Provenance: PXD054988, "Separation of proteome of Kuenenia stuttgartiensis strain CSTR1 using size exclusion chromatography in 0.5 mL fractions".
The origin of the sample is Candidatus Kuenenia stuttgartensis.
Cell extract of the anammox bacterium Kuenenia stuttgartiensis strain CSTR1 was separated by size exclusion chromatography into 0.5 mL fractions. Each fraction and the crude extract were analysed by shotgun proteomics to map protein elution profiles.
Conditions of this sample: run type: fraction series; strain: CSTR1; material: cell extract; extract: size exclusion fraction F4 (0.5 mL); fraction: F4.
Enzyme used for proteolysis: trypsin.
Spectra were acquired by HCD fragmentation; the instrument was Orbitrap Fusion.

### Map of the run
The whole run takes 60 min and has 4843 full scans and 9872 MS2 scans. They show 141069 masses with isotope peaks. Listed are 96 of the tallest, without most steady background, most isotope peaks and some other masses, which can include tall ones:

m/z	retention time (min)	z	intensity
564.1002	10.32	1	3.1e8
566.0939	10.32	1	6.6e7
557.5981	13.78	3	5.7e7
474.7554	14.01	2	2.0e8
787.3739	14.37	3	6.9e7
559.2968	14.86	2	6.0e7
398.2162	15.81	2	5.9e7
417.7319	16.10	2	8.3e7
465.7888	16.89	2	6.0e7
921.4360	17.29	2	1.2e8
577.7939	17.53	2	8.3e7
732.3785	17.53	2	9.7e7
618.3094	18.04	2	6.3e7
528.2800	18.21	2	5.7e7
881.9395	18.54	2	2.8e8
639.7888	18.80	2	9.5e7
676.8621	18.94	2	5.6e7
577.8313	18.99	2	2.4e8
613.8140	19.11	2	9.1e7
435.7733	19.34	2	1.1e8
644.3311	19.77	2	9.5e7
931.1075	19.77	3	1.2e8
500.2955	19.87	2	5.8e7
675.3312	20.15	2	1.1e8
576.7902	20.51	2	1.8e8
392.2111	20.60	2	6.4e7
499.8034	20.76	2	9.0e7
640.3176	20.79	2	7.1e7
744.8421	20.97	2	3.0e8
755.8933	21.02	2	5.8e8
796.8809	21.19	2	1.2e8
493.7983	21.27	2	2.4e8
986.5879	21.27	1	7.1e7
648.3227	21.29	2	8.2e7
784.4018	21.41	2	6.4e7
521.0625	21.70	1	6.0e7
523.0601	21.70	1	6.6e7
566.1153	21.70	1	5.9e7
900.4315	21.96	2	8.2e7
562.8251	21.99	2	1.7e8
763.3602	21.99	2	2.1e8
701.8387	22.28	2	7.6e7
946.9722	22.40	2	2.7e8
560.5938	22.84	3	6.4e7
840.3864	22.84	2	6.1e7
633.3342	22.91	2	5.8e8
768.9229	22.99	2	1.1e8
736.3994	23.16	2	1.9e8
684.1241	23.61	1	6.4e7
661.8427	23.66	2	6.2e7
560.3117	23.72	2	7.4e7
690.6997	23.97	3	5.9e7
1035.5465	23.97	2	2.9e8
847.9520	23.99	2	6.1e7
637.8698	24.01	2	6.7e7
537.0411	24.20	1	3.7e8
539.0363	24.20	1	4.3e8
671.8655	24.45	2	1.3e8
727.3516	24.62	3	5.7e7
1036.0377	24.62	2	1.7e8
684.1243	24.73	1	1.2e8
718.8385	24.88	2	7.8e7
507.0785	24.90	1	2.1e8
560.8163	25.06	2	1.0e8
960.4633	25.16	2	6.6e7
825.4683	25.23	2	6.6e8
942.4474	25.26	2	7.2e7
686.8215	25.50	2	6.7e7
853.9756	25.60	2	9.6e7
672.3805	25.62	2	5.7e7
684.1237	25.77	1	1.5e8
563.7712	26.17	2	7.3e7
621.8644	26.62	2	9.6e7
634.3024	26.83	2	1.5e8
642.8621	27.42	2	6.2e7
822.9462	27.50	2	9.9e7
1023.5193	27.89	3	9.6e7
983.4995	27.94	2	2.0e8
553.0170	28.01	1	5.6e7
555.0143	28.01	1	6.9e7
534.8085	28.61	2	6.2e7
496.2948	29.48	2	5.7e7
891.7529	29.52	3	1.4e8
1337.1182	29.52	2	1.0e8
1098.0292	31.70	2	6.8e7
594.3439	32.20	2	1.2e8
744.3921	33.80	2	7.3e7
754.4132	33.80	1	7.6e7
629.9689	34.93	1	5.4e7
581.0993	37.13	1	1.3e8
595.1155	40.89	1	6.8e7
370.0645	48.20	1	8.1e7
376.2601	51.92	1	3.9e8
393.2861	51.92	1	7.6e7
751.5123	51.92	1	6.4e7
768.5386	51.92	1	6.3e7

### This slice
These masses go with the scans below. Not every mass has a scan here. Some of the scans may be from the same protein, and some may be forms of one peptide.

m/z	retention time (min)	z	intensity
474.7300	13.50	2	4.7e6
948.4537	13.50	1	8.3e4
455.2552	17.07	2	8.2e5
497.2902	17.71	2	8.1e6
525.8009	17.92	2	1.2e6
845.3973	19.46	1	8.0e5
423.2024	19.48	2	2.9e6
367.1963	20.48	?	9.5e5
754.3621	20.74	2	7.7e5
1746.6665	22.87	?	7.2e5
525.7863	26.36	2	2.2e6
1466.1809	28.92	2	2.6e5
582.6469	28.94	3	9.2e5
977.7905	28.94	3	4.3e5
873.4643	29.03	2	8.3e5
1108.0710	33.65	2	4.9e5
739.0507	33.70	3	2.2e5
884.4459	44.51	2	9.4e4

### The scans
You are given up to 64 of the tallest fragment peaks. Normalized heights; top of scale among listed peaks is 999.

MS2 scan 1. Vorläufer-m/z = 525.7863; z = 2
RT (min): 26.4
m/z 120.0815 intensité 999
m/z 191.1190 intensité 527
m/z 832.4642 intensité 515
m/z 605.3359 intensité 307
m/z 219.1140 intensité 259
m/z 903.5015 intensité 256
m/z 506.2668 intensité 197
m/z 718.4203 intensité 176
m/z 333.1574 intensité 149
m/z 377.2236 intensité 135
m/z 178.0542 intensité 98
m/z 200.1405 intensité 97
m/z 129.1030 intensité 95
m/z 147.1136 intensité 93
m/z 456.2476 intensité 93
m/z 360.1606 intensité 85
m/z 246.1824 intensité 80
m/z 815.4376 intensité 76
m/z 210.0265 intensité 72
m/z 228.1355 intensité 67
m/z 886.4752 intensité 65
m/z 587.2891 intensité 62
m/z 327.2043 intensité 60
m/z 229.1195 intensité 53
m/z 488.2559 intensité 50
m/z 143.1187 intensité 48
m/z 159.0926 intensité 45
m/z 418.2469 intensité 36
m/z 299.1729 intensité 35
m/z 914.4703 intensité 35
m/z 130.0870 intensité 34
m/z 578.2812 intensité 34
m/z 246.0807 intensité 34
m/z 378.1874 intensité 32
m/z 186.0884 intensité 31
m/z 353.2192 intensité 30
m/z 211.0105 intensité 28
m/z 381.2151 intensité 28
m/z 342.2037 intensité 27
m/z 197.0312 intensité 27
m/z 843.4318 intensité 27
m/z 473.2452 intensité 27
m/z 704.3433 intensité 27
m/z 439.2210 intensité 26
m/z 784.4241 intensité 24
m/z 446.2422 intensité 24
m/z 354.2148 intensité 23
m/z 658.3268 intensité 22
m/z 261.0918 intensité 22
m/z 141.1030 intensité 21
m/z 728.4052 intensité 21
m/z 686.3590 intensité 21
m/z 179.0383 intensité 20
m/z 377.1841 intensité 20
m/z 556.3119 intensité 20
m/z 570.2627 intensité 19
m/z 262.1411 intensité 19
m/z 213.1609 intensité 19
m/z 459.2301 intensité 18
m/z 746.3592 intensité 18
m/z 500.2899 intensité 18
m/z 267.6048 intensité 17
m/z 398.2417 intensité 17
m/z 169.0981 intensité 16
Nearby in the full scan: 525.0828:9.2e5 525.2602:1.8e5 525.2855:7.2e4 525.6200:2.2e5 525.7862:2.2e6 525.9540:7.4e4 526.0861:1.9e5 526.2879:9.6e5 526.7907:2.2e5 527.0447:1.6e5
Fragment ions: 120.08 immonium F, 129.10 y(1)-H2O, 130.09 y(1)-NH3, 147.11 y(1), 186.09 internal AN, 191.12 a(2), 200.14 internal NL-CO, 213.16 internal LV, 219.11 b(2), 228.14 internal NL, 229.12 internal VE, 246.18 y(2), 261.09 internal EM, 299.17 internal ANL, 327.20 internal NLV, 333.16 b(3), 342.20 internal LVE, 360.16 internal VEM, 377.22 y(3), 398.24 internal ANLV, 418.25 a(4), 446.24 b(4), 456.25 internal NLVE, 459.23 internal VEMV, 473.25 internal LVEM, 488.26 y(4)-H2O, 506.27 y(4), 605.34 y(5), 718.42 y(6), 815.44 y(7)-NH3, 832.46 y(7), 886.48 y(8)-NH3, 903.50 y(8)
Rank 1: FANLVEMVK
Reliability: 0.99
Source protein: Large ribosomal subunit protein bL20 (rplT, Q1Q3Z8, Kuenenia stuttgartiensis)

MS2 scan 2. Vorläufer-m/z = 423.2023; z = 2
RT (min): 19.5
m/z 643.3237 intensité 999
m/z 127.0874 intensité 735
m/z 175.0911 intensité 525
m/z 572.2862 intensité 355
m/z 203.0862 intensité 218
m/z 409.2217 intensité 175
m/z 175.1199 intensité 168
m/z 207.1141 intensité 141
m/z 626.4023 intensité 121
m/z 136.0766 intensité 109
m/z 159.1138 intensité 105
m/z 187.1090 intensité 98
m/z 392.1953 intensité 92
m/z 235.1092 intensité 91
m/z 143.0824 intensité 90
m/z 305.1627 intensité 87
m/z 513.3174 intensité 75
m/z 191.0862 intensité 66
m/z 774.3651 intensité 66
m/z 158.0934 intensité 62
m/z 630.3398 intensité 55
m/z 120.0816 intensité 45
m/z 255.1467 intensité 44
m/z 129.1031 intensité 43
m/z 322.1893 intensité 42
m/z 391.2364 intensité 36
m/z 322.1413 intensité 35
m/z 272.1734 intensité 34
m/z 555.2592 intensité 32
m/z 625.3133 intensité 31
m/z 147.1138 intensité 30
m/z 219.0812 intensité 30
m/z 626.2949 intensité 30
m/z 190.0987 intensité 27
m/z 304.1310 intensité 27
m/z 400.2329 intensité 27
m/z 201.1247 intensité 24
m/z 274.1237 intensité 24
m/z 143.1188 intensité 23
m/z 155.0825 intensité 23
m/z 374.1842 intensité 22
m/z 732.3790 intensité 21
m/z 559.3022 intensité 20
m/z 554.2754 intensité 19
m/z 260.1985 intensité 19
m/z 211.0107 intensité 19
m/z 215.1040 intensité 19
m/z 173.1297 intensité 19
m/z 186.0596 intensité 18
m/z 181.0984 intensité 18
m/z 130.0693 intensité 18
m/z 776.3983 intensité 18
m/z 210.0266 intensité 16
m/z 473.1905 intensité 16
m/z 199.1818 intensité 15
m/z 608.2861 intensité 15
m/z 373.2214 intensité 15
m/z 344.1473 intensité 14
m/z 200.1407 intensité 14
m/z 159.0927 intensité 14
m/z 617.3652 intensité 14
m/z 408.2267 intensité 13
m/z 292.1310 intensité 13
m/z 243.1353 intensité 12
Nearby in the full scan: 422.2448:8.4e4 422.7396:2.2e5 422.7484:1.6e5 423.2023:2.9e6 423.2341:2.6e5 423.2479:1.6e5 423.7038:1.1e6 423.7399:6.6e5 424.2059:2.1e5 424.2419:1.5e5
Fragment ions: 120.08 immonium F, 136.08 immonium Y, 158.09 y(1)-NH3, 175.09 a(2), 175.12 y(1), 203.09 b(2), 207.11 internal AY-CO, 235.11 internal AY, 274.12 b(3), 304.13 internal AYS-H2O, 305.16 y(2)-NH3, 322.14 internal AYS, 322.19 y(2), 392.20 y(3)-NH3, 409.22 y(3), 554.28 y(4)-H2O, 555.26 y(4)-NH3, 572.29 y(4), 625.31 y(5)-H2O, 626.29 y(5)-NH3, 643.32 y(5), 774.37 y(6)
Rank 1: AMAYSFR
Reliability: 0.99
Source protein: Large ribosomal subunit protein bL20 (rplT, Q1Q3Z8, Kuenenia stuttgartiensis)

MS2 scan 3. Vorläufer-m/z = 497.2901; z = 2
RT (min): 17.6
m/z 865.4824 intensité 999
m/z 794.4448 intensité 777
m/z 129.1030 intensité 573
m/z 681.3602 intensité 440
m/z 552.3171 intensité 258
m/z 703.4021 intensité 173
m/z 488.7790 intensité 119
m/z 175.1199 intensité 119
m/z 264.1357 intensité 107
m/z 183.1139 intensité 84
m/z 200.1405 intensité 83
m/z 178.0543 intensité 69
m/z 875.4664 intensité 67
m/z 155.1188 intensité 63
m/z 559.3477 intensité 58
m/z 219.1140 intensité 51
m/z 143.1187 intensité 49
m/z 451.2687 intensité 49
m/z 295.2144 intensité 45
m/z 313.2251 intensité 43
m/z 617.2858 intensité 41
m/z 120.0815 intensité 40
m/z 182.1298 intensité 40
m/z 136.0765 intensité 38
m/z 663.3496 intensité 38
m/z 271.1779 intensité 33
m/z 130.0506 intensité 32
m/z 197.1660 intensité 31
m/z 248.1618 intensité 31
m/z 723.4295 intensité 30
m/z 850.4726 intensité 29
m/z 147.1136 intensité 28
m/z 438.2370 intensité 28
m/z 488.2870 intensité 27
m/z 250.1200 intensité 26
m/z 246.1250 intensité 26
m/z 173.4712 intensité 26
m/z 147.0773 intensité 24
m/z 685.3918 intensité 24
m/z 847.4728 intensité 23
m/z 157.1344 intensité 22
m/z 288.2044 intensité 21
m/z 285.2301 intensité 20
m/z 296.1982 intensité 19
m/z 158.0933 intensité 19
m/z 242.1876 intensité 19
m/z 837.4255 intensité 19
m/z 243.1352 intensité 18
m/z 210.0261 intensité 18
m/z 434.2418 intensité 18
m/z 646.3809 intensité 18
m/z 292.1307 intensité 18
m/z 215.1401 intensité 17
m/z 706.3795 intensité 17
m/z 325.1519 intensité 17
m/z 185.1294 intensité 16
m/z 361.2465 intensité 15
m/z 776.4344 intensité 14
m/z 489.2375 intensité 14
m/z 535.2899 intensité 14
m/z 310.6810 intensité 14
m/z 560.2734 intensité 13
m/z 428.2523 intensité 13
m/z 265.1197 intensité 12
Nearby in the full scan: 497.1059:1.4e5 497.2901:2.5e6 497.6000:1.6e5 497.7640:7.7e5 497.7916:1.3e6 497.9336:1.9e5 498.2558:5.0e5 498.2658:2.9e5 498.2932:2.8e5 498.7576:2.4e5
Fragment ions: 136.08 immonium Y, 157.13 internal AI-CO, 158.09 y(1)-NH3, 175.12 y(1), 182.13 b(2)-H2O, 183.11 b(2)-NH3, 185.13 internal AI, 200.14 b(2), 215.14 internal IE-CO, 243.14 internal IE, 265.12 internal TY, 271.18 y(2)-NH3, 285.23 a(3), 288.20 y(2), 295.21 b(3)-H2O, 296.20 b(3)-NH3, 313.23 b(3), 434.24 y(3)-NH3, 451.27 y(3), 488.29 precursor-H2O²⁺, 488.78 precursor-NH3²⁺, 535.29 y(4)-NH3, 552.32 y(4), 663.35 y(5)-H2O, 681.36 y(5), 706.38 b(6), 776.43 y(6)-H2O, 794.44 y(6), 847.47 y(7)-H2O, 865.48 y(7)
Rank 1: KAIETYIR
Reliability: 0.99
Source protein: Large ribosomal subunit protein bL20 (rplT, Q1Q3Z8, Kuenenia stuttgartiensis)

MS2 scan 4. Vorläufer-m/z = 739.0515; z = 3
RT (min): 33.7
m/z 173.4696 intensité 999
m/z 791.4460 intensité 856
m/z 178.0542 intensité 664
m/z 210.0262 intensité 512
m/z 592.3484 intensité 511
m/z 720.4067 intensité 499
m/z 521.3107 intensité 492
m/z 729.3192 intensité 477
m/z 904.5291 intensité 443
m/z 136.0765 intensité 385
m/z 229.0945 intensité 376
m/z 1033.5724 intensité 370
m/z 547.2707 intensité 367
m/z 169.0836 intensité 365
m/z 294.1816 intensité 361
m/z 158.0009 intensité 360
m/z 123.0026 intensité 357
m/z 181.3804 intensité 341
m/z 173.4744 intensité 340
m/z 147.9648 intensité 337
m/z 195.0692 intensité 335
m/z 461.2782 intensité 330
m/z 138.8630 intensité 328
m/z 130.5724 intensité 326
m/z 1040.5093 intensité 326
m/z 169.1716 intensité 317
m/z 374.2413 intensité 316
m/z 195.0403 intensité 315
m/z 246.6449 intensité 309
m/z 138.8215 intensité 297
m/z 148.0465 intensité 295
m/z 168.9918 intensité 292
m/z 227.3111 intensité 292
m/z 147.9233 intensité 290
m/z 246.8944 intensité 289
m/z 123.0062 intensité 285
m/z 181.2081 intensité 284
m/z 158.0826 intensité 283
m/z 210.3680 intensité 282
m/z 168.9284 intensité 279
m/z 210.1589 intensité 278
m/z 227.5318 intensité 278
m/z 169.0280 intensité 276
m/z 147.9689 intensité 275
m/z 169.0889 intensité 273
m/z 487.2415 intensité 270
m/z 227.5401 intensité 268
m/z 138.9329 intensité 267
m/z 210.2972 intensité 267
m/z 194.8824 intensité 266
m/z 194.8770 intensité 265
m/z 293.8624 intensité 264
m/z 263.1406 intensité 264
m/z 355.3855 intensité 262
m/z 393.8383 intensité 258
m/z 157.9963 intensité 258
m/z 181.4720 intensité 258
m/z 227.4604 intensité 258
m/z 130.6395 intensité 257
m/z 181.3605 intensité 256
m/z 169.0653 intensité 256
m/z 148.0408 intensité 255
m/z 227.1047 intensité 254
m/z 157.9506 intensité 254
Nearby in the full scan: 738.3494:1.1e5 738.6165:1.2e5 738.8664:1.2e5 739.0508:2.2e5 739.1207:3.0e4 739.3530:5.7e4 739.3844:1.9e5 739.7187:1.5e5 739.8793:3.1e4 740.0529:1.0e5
Fragment ions: 229.09 b(2), 374.24 y(3), 521.31 y(4), 592.35 y(5), 720.41 y(6), 729.32 b(7), 791.45 y(7), 904.53 y(8), 1033.57 y(9), 1040.51 b(10)
Rank 1: NNSGQIDPLTAAELAQAFNIK
Reliability: 0.99
Source protein: BatA (KsCSTR_19110, Q1Q2F4, Kuenenia stuttgartiensis)

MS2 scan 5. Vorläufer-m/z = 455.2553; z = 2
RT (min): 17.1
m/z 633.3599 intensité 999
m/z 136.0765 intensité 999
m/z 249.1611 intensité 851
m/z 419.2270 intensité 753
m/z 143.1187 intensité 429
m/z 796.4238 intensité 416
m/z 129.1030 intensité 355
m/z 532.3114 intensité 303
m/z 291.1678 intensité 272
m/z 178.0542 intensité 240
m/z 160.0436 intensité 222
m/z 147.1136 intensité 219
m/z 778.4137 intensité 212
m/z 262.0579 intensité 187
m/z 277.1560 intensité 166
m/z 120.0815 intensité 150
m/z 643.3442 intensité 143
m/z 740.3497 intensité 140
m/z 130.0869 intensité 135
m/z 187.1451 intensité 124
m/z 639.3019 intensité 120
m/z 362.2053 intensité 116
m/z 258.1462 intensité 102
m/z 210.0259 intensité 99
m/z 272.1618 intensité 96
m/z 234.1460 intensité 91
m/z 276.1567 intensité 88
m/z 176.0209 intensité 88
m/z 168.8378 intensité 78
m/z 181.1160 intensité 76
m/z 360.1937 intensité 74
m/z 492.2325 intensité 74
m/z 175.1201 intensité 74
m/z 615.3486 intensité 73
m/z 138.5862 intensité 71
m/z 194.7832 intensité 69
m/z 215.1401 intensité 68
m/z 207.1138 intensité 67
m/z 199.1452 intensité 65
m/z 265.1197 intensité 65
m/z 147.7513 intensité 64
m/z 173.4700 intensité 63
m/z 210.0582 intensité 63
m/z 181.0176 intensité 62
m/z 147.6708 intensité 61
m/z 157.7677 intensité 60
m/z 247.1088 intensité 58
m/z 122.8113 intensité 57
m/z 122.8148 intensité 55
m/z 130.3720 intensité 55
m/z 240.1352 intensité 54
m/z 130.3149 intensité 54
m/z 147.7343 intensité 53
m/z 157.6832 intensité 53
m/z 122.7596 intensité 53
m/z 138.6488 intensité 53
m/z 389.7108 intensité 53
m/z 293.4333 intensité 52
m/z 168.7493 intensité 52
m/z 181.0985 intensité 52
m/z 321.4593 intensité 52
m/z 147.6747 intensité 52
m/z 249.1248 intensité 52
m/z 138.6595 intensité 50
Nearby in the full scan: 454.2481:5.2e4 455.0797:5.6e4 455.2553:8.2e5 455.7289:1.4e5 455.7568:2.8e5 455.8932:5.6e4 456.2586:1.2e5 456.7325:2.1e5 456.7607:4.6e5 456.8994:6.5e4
Fragment ions: 129.10 y(1)-H2O, 130.09 y(1)-NH3, 136.08 immonium Y, 147.11 y(1), 187.15 internal TI-CO, 215.14 internal TI, 234.15 y(2), 247.11 internal YT-H2O, 249.16 a(2), 258.15 y(6)-NH3²⁺, 265.12 internal YT, 272.16 internal TIG, 277.16 b(2), 291.17 y(3), 360.19 b(3)-H2O, 362.21 y(4), 389.71 y(8)-H2O²⁺, 419.23 y(5), 532.31 y(6), 615.35 y(7)-H2O, 633.36 y(7), 778.41 y(8)-H2O, 796.42 y(8)
Rank 1: IYTIGAGSK
Reliability: 0.99
Source protein: BatA (KsCSTR_19110, Q1Q2F4, Kuenenia stuttgartiensis)

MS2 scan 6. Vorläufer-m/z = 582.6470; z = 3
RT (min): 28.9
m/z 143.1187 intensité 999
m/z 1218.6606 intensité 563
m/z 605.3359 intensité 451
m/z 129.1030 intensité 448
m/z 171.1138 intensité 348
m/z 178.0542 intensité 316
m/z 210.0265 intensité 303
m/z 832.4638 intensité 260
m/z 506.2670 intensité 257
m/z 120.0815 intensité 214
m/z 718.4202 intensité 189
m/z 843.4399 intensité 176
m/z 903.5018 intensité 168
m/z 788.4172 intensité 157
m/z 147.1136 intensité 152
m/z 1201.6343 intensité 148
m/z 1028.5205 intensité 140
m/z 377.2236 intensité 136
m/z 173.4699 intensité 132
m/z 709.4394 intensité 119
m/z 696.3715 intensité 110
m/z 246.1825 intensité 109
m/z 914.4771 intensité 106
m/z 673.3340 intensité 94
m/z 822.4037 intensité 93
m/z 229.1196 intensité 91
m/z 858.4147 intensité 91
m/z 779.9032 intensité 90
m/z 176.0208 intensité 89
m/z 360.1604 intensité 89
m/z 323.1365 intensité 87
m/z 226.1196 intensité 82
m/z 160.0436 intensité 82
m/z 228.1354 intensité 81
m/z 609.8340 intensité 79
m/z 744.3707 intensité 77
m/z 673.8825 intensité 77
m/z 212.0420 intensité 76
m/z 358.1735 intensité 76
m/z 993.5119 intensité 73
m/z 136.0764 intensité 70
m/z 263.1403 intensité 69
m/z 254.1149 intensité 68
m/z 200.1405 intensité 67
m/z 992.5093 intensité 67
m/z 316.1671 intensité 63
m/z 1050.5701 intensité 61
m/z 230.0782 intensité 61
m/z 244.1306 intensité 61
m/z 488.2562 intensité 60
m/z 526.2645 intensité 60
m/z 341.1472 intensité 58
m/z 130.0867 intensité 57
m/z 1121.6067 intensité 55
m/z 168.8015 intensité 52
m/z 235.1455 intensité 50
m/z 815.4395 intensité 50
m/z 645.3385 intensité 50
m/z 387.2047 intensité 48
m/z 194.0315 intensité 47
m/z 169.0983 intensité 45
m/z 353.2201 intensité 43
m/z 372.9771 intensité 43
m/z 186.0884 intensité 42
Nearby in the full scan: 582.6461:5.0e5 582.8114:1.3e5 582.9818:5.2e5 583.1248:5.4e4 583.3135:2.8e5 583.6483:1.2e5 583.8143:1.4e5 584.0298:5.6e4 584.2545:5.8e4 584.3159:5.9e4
Compared with scan 1, the neutral mass is about 695.36 Da heavier. The peaks in common include scan 1's y(1), y(2), y(3), y(4), y(5), y(6), y(7) and y(8). Shifted by that mass: that scan's b(2) to 914.48 (b(9) here), b(3) to 1028.52 (b(10) here).
Fragment ions: 120.08 immonium F, 129.10 y(1)-H2O, 130.09 y(1)-NH3, 143.12 a(2), 147.11 y(1), 169.10 internal PA, 171.11 b(2), 186.09 internal AN, 200.14 internal NL-CO, 228.14 internal NL, 229.12 internal VE, 230.08 internal ND, 244.13 internal DK, 246.18 y(2), 316.17 internal PAF, 358.17 internal NDK, 360.16 internal VEM, 377.22 y(3), 387.20 internal PAFA, 488.26 y(4)-H2O, 506.27 y(4), 605.34 y(5), 609.83 y(11)²⁺, 673.88 y(12)²⁺, 696.37 b(7), 718.42 y(6), 779.90 y(14)-NH3²⁺, 788.42 y(14)²⁺, 815.44 y(7)-NH3, 832.46 y(7), 843.44 b(8), 903.50 y(8), 914.48 b(9), 1028.52 b(10), 1050.57 y(9), 1121.61 y(10), 1201.63 y(11)-NH3, 1218.66 y(11)
Rank 1: AVNDKPAFANLVEMVK
Reliability: 0.99
Source protein: Large ribosomal subunit protein bL20 (rplT, Q1Q3Z8, Kuenenia stuttgartiensis)

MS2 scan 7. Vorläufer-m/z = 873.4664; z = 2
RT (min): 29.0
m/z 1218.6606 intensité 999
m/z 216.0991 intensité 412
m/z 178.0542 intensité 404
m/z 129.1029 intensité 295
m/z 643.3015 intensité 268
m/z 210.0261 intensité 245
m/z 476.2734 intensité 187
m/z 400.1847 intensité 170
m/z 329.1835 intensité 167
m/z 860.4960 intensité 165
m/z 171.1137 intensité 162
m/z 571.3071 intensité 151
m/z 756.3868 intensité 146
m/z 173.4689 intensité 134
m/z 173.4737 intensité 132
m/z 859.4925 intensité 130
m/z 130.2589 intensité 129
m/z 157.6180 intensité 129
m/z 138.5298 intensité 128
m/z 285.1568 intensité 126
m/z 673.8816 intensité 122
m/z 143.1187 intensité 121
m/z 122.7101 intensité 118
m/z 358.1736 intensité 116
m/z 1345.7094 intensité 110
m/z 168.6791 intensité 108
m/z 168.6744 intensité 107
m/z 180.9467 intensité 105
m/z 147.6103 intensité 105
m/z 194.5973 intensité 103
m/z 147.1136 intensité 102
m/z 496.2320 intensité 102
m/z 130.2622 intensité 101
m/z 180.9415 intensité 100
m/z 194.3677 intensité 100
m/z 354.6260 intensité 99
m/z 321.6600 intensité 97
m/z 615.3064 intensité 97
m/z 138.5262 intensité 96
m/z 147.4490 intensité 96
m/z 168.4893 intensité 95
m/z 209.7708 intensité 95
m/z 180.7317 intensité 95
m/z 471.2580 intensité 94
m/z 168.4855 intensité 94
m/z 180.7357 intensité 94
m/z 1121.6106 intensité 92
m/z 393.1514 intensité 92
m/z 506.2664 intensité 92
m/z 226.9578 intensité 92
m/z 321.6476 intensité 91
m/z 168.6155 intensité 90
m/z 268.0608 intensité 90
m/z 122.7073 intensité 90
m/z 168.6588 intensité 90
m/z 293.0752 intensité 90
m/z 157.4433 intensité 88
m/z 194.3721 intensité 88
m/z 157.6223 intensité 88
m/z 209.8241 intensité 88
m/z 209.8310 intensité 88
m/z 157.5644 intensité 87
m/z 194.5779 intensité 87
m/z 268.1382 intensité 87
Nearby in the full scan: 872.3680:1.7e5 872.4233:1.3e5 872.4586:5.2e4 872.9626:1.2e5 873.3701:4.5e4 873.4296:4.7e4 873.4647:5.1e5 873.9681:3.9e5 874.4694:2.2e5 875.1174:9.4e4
The same neutral mass as scan 6, at another charge and at about the same time. Recurring here: scan 6's b(2), y(1), y(4), y(10), y(11) and y(12)²⁺.
Fragment ions: 129.10 y(1)-H2O, 143.12 a(2), 147.11 y(1), 171.11 b(2), 285.16 b(3), 358.17 internal NDK, 400.18 b(4), 506.27 y(4), 571.31 b(11)²⁺, 673.88 y(12)²⁺, 1121.61 y(10), 1218.66 y(11)
Rank 1: AVNDKPAFANLVEMVK
Reliability: 0.99
Source protein: Large ribosomal subunit protein bL20 (rplT, Q1Q3Z8, Kuenenia stuttgartiensis)

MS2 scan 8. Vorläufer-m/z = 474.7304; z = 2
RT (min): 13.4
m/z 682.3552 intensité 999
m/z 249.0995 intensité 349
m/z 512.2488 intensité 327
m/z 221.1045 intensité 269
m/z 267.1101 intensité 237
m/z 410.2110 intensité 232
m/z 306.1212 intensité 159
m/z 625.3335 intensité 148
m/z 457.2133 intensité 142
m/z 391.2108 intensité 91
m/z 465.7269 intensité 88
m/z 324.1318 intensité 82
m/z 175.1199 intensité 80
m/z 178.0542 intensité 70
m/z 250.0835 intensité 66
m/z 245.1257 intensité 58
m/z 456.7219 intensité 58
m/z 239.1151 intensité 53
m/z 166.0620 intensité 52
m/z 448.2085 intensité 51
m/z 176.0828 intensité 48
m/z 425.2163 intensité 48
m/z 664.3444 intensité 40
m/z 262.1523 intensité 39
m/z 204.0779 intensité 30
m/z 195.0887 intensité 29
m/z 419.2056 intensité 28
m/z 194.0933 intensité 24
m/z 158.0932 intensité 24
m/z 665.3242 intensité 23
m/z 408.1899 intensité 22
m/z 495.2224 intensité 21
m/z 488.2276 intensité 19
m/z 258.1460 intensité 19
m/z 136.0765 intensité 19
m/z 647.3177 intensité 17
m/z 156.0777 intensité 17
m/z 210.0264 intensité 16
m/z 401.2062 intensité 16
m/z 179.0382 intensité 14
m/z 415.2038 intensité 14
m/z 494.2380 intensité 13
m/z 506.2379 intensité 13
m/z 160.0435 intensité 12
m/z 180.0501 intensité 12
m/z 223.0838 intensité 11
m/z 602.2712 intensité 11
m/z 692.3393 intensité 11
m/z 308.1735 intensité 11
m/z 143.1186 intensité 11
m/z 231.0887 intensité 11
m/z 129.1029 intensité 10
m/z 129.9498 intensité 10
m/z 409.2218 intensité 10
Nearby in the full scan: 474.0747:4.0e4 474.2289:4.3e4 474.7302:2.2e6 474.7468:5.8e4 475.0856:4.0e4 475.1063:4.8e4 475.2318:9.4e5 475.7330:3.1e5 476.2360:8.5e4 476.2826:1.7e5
Fragment ions: 136.08 immonium Y, 158.09 y(1)-NH3, 175.12 y(1), 195.09 internal HG, 239.12 a(2), 245.13 y(2)-NH3, 249.10 b(2)-H2O, 258.15 internal GIS, 262.15 y(2), 267.11 b(2), 306.12 b(3)-H2O, 308.17 internal HGI, 324.13 b(3), 401.21 y(7)-H2O²⁺, 408.19 y(3)-NH3, 410.21 y(7)²⁺, 419.21 b(4)-H2O, 425.22 y(3), 465.73 precursor-H2O²⁺, 494.24 y(4)-H2O, 495.22 y(4)-NH3, 506.24 b(5)-H2O, 512.25 y(4), 625.33 y(5), 664.34 y(6)-H2O, 665.32 y(6)-NH3, 682.36 y(6)
Rank 1: EHGISYSR
Reliability: 0.99
Source protein: Large ribosomal subunit protein bL20 (rplT, Q1Q3Z8, Kuenenia stuttgartiensis)

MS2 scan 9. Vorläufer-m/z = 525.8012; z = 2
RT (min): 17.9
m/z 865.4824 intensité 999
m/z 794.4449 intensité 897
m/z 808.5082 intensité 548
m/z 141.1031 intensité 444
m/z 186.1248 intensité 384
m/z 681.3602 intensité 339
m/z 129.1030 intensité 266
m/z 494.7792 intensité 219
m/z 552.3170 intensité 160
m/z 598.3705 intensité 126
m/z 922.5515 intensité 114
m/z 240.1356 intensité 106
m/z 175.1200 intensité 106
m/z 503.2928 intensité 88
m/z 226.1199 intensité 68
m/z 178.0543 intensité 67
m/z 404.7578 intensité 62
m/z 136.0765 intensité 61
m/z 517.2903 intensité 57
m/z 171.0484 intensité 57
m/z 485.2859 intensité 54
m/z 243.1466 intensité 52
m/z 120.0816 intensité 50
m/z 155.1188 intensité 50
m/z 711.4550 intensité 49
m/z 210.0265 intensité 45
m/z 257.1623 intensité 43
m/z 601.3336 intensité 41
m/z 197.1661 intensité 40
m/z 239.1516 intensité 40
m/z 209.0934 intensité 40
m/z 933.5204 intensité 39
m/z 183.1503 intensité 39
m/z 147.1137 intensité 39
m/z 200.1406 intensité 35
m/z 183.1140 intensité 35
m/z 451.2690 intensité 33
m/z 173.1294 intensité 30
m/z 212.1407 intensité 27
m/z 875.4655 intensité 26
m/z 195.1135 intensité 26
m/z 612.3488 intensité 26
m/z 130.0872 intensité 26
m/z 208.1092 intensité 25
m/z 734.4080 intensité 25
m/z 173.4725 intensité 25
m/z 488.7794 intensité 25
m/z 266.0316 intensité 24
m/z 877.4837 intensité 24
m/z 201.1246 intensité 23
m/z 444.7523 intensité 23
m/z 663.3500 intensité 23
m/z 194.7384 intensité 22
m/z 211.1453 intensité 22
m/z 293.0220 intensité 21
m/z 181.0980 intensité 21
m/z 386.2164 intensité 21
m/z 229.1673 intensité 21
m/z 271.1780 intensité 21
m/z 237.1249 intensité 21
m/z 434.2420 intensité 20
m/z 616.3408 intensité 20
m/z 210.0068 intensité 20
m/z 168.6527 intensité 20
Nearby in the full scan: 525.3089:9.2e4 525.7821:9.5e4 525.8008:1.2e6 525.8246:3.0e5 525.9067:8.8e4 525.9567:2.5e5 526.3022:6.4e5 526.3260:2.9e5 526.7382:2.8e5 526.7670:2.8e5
Relative to scan 3, this peptide measures about 57.02 Da heavier. The peaks in common include scan 3's y(1), y(3), y(4), y(5), y(6) and y(7). Shifted by that mass: scan 3's b(2) to 257.16.
Fragment ions: 136.08 immonium Y, 175.12 y(1), 186.12 b(1), 229.17 a(2), 239.15 b(2)-H2O, 240.14 b(2)-NH3, 257.16 b(2), 271.18 y(2)-NH3, 434.24 y(3)-NH3, 451.27 y(3), 517.29 precursor-NH3²⁺, 552.32 y(4), 663.35 y(5)-H2O, 681.36 y(5), 794.44 y(6), 865.48 y(7)
Rank 1: (+57.02)-KAIETYIR
Reliability: 0.70
Other contenders: K(+57.02)AIETYIR (0.15)
The fragments leave the site open.
Source protein: Large ribosomal subunit protein bL20 (rplT, Q1Q3Z8, Kuenenia stuttgartiensis)

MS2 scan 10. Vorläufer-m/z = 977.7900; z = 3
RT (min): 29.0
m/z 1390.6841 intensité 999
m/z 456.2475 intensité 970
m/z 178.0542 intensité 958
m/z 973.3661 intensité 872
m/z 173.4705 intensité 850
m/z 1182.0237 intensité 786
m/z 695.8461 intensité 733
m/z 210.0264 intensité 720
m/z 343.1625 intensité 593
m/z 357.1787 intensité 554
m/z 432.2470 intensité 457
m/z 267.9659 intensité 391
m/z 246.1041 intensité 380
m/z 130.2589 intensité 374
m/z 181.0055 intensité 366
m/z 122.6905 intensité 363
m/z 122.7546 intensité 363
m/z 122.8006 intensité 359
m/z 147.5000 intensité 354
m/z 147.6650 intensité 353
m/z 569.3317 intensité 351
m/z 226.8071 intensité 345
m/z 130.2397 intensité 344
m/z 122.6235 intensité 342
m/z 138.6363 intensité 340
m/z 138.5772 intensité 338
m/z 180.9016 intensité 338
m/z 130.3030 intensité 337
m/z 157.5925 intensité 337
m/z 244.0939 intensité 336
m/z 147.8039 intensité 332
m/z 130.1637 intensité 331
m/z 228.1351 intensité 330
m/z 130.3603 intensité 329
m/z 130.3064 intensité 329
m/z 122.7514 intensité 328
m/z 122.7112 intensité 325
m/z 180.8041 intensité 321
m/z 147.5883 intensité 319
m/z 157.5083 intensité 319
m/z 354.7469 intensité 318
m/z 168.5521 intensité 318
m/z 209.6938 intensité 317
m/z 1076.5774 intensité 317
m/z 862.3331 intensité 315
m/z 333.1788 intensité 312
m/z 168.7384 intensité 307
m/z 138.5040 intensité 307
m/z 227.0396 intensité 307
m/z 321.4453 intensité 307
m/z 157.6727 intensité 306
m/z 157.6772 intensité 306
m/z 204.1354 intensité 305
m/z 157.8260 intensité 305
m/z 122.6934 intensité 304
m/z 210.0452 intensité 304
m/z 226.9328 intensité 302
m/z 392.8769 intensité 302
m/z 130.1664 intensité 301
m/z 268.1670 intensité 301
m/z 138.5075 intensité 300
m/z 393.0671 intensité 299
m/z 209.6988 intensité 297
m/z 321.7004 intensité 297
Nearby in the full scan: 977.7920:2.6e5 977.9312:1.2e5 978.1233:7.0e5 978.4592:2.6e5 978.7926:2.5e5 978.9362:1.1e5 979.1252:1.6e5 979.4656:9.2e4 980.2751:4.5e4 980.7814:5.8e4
Fragment ions: 204.14 y(2), 228.14 b(2), 268.17 internal LPG, 333.18 y(3), 343.16 internal NEV, 357.18 b(3), 432.25 y(4), 456.25 b(4), 569.33 b(5), 695.85 y(14)²⁺, 1076.58 y(11), 1182.02 y(24)²⁺, 1390.68 y(14)
Rank 1: INEVLPGANC(+57.02)GAC(+57.02)GQPGC(+57.02)GGFAQAIVEGK
Reliability: 0.90
Source protein: Ion-translocating oxidoreductase complex subunit B (rnfB, Q1PZD0, Kuenenia stuttgartiensis)

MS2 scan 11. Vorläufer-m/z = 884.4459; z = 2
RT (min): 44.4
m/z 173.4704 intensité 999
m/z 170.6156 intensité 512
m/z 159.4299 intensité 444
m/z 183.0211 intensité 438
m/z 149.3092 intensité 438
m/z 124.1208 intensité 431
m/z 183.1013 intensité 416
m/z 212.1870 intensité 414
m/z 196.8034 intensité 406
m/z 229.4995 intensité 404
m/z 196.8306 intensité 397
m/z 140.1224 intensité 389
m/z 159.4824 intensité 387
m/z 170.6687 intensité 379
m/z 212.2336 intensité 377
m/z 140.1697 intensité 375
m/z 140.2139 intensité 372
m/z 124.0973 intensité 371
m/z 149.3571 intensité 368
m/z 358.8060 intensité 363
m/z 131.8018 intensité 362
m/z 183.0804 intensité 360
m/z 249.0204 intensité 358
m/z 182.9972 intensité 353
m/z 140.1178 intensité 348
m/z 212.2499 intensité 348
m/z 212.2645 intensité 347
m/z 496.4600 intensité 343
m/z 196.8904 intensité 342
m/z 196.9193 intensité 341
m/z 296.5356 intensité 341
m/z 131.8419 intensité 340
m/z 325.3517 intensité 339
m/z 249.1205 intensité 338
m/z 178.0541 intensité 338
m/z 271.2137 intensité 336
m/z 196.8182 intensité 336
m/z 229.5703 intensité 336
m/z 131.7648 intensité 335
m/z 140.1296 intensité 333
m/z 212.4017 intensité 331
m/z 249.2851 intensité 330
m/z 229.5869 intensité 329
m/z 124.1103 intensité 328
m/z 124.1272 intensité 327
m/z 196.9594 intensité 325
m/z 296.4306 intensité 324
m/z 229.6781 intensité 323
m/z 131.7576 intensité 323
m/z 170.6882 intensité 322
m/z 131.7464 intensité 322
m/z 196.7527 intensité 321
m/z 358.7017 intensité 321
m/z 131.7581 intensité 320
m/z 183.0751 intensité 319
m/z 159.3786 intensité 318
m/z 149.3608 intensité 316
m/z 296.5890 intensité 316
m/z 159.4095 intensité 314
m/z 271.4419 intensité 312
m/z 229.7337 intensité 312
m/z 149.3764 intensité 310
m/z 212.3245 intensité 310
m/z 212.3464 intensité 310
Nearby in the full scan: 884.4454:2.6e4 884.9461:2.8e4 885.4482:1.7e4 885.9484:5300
Fragment ions: -
Rank 1: no reliable match

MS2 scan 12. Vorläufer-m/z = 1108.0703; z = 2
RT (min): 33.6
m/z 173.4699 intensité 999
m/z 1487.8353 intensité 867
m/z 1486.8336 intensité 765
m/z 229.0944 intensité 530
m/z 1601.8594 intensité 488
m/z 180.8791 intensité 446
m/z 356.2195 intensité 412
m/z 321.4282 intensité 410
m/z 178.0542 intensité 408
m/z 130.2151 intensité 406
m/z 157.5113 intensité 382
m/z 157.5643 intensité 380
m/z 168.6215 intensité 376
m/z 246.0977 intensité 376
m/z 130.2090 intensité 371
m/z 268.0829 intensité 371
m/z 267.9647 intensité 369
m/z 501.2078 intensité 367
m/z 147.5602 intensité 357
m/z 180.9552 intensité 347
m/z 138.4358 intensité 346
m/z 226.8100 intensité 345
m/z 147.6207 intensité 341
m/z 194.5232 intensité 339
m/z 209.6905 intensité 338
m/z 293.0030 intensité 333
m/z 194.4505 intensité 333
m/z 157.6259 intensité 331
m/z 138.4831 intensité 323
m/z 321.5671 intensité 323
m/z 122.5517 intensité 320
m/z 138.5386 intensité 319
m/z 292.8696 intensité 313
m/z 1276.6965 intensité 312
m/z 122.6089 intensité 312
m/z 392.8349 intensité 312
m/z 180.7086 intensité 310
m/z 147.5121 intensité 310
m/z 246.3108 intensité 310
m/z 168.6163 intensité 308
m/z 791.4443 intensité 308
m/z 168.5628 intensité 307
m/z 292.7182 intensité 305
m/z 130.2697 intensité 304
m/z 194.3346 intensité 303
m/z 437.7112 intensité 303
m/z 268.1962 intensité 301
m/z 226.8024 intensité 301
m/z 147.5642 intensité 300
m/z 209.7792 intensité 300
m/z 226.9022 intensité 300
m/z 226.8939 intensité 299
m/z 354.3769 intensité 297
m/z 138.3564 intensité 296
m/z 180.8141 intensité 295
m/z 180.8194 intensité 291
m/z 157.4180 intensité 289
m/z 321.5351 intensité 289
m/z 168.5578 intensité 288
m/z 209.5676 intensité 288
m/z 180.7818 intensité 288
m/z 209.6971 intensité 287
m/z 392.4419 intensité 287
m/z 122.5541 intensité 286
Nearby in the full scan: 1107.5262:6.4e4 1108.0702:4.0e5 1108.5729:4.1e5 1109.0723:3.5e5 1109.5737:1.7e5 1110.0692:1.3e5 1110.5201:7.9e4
Fragment ions: 229.09 b(2), 501.21 b(5), 791.44 y(7), 1276.70 y(12), 1486.83 y(14), 1487.84 y(14)+i, 1601.86 y(15)
Rank 1: NNSGQIDPLTAAELAQAFNIK
Reliability: 0.90
Source protein: BatA (KsCSTR_19110, Q1Q2F4, Kuenenia stuttgartiensis)

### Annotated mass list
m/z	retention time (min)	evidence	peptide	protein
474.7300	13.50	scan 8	EHGISYSR	rplT
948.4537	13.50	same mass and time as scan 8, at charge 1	EHGISYSR	rplT
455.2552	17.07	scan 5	IYTIGAGSK	BatA (Q1Q2F4)
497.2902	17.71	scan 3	KAIETYIR	rplT
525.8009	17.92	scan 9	(+57.02)-KAIETYIR (site uncertain)	rplT
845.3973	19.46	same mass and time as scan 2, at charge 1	AMAYSFR	rplT
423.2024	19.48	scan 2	AMAYSFR	rplT
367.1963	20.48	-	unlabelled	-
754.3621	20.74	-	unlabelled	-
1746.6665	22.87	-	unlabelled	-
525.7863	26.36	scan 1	FANLVEMVK	rplT
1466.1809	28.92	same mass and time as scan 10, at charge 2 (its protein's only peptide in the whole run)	INEVLPGANC(+57.02)GAC(+57.02)GQPGC(+57.02)GGFAQAIVEGK	rnfB (rests on one peptide)
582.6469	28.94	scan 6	AVNDKPAFANLVEMVK	rplT
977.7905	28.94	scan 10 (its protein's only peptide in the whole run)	INEVLPGANC(+57.02)GAC(+57.02)GQPGC(+57.02)GGFAQAIVEGK	rnfB (rests on one peptide)
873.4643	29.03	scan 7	AVNDKPAFANLVEMVK	rplT
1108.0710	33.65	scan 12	NNSGQIDPLTAAELAQAFNIK	BatA (Q1Q2F4)
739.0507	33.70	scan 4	NNSGQIDPLTAAELAQAFNIK	BatA (Q1Q2F4)
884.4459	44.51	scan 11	unlabelled	-

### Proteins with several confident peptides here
- Scans 1, 2, 3, 6, 7, 8 and 9: 5 peptides of Large ribosomal subunit protein bL20 (rplT, Q1Q3Z8, Kuenenia stuttgartiensis). These scans cover residues 33-47, 70-77 and 98-113 of its 120 residues.
- Scans 4, 5 and 12: 2 peptides of BatA (KsCSTR_19110, Q1Q2F4, Kuenenia stuttgartiensis). These scans cover residues 201-230 of its 331 residues.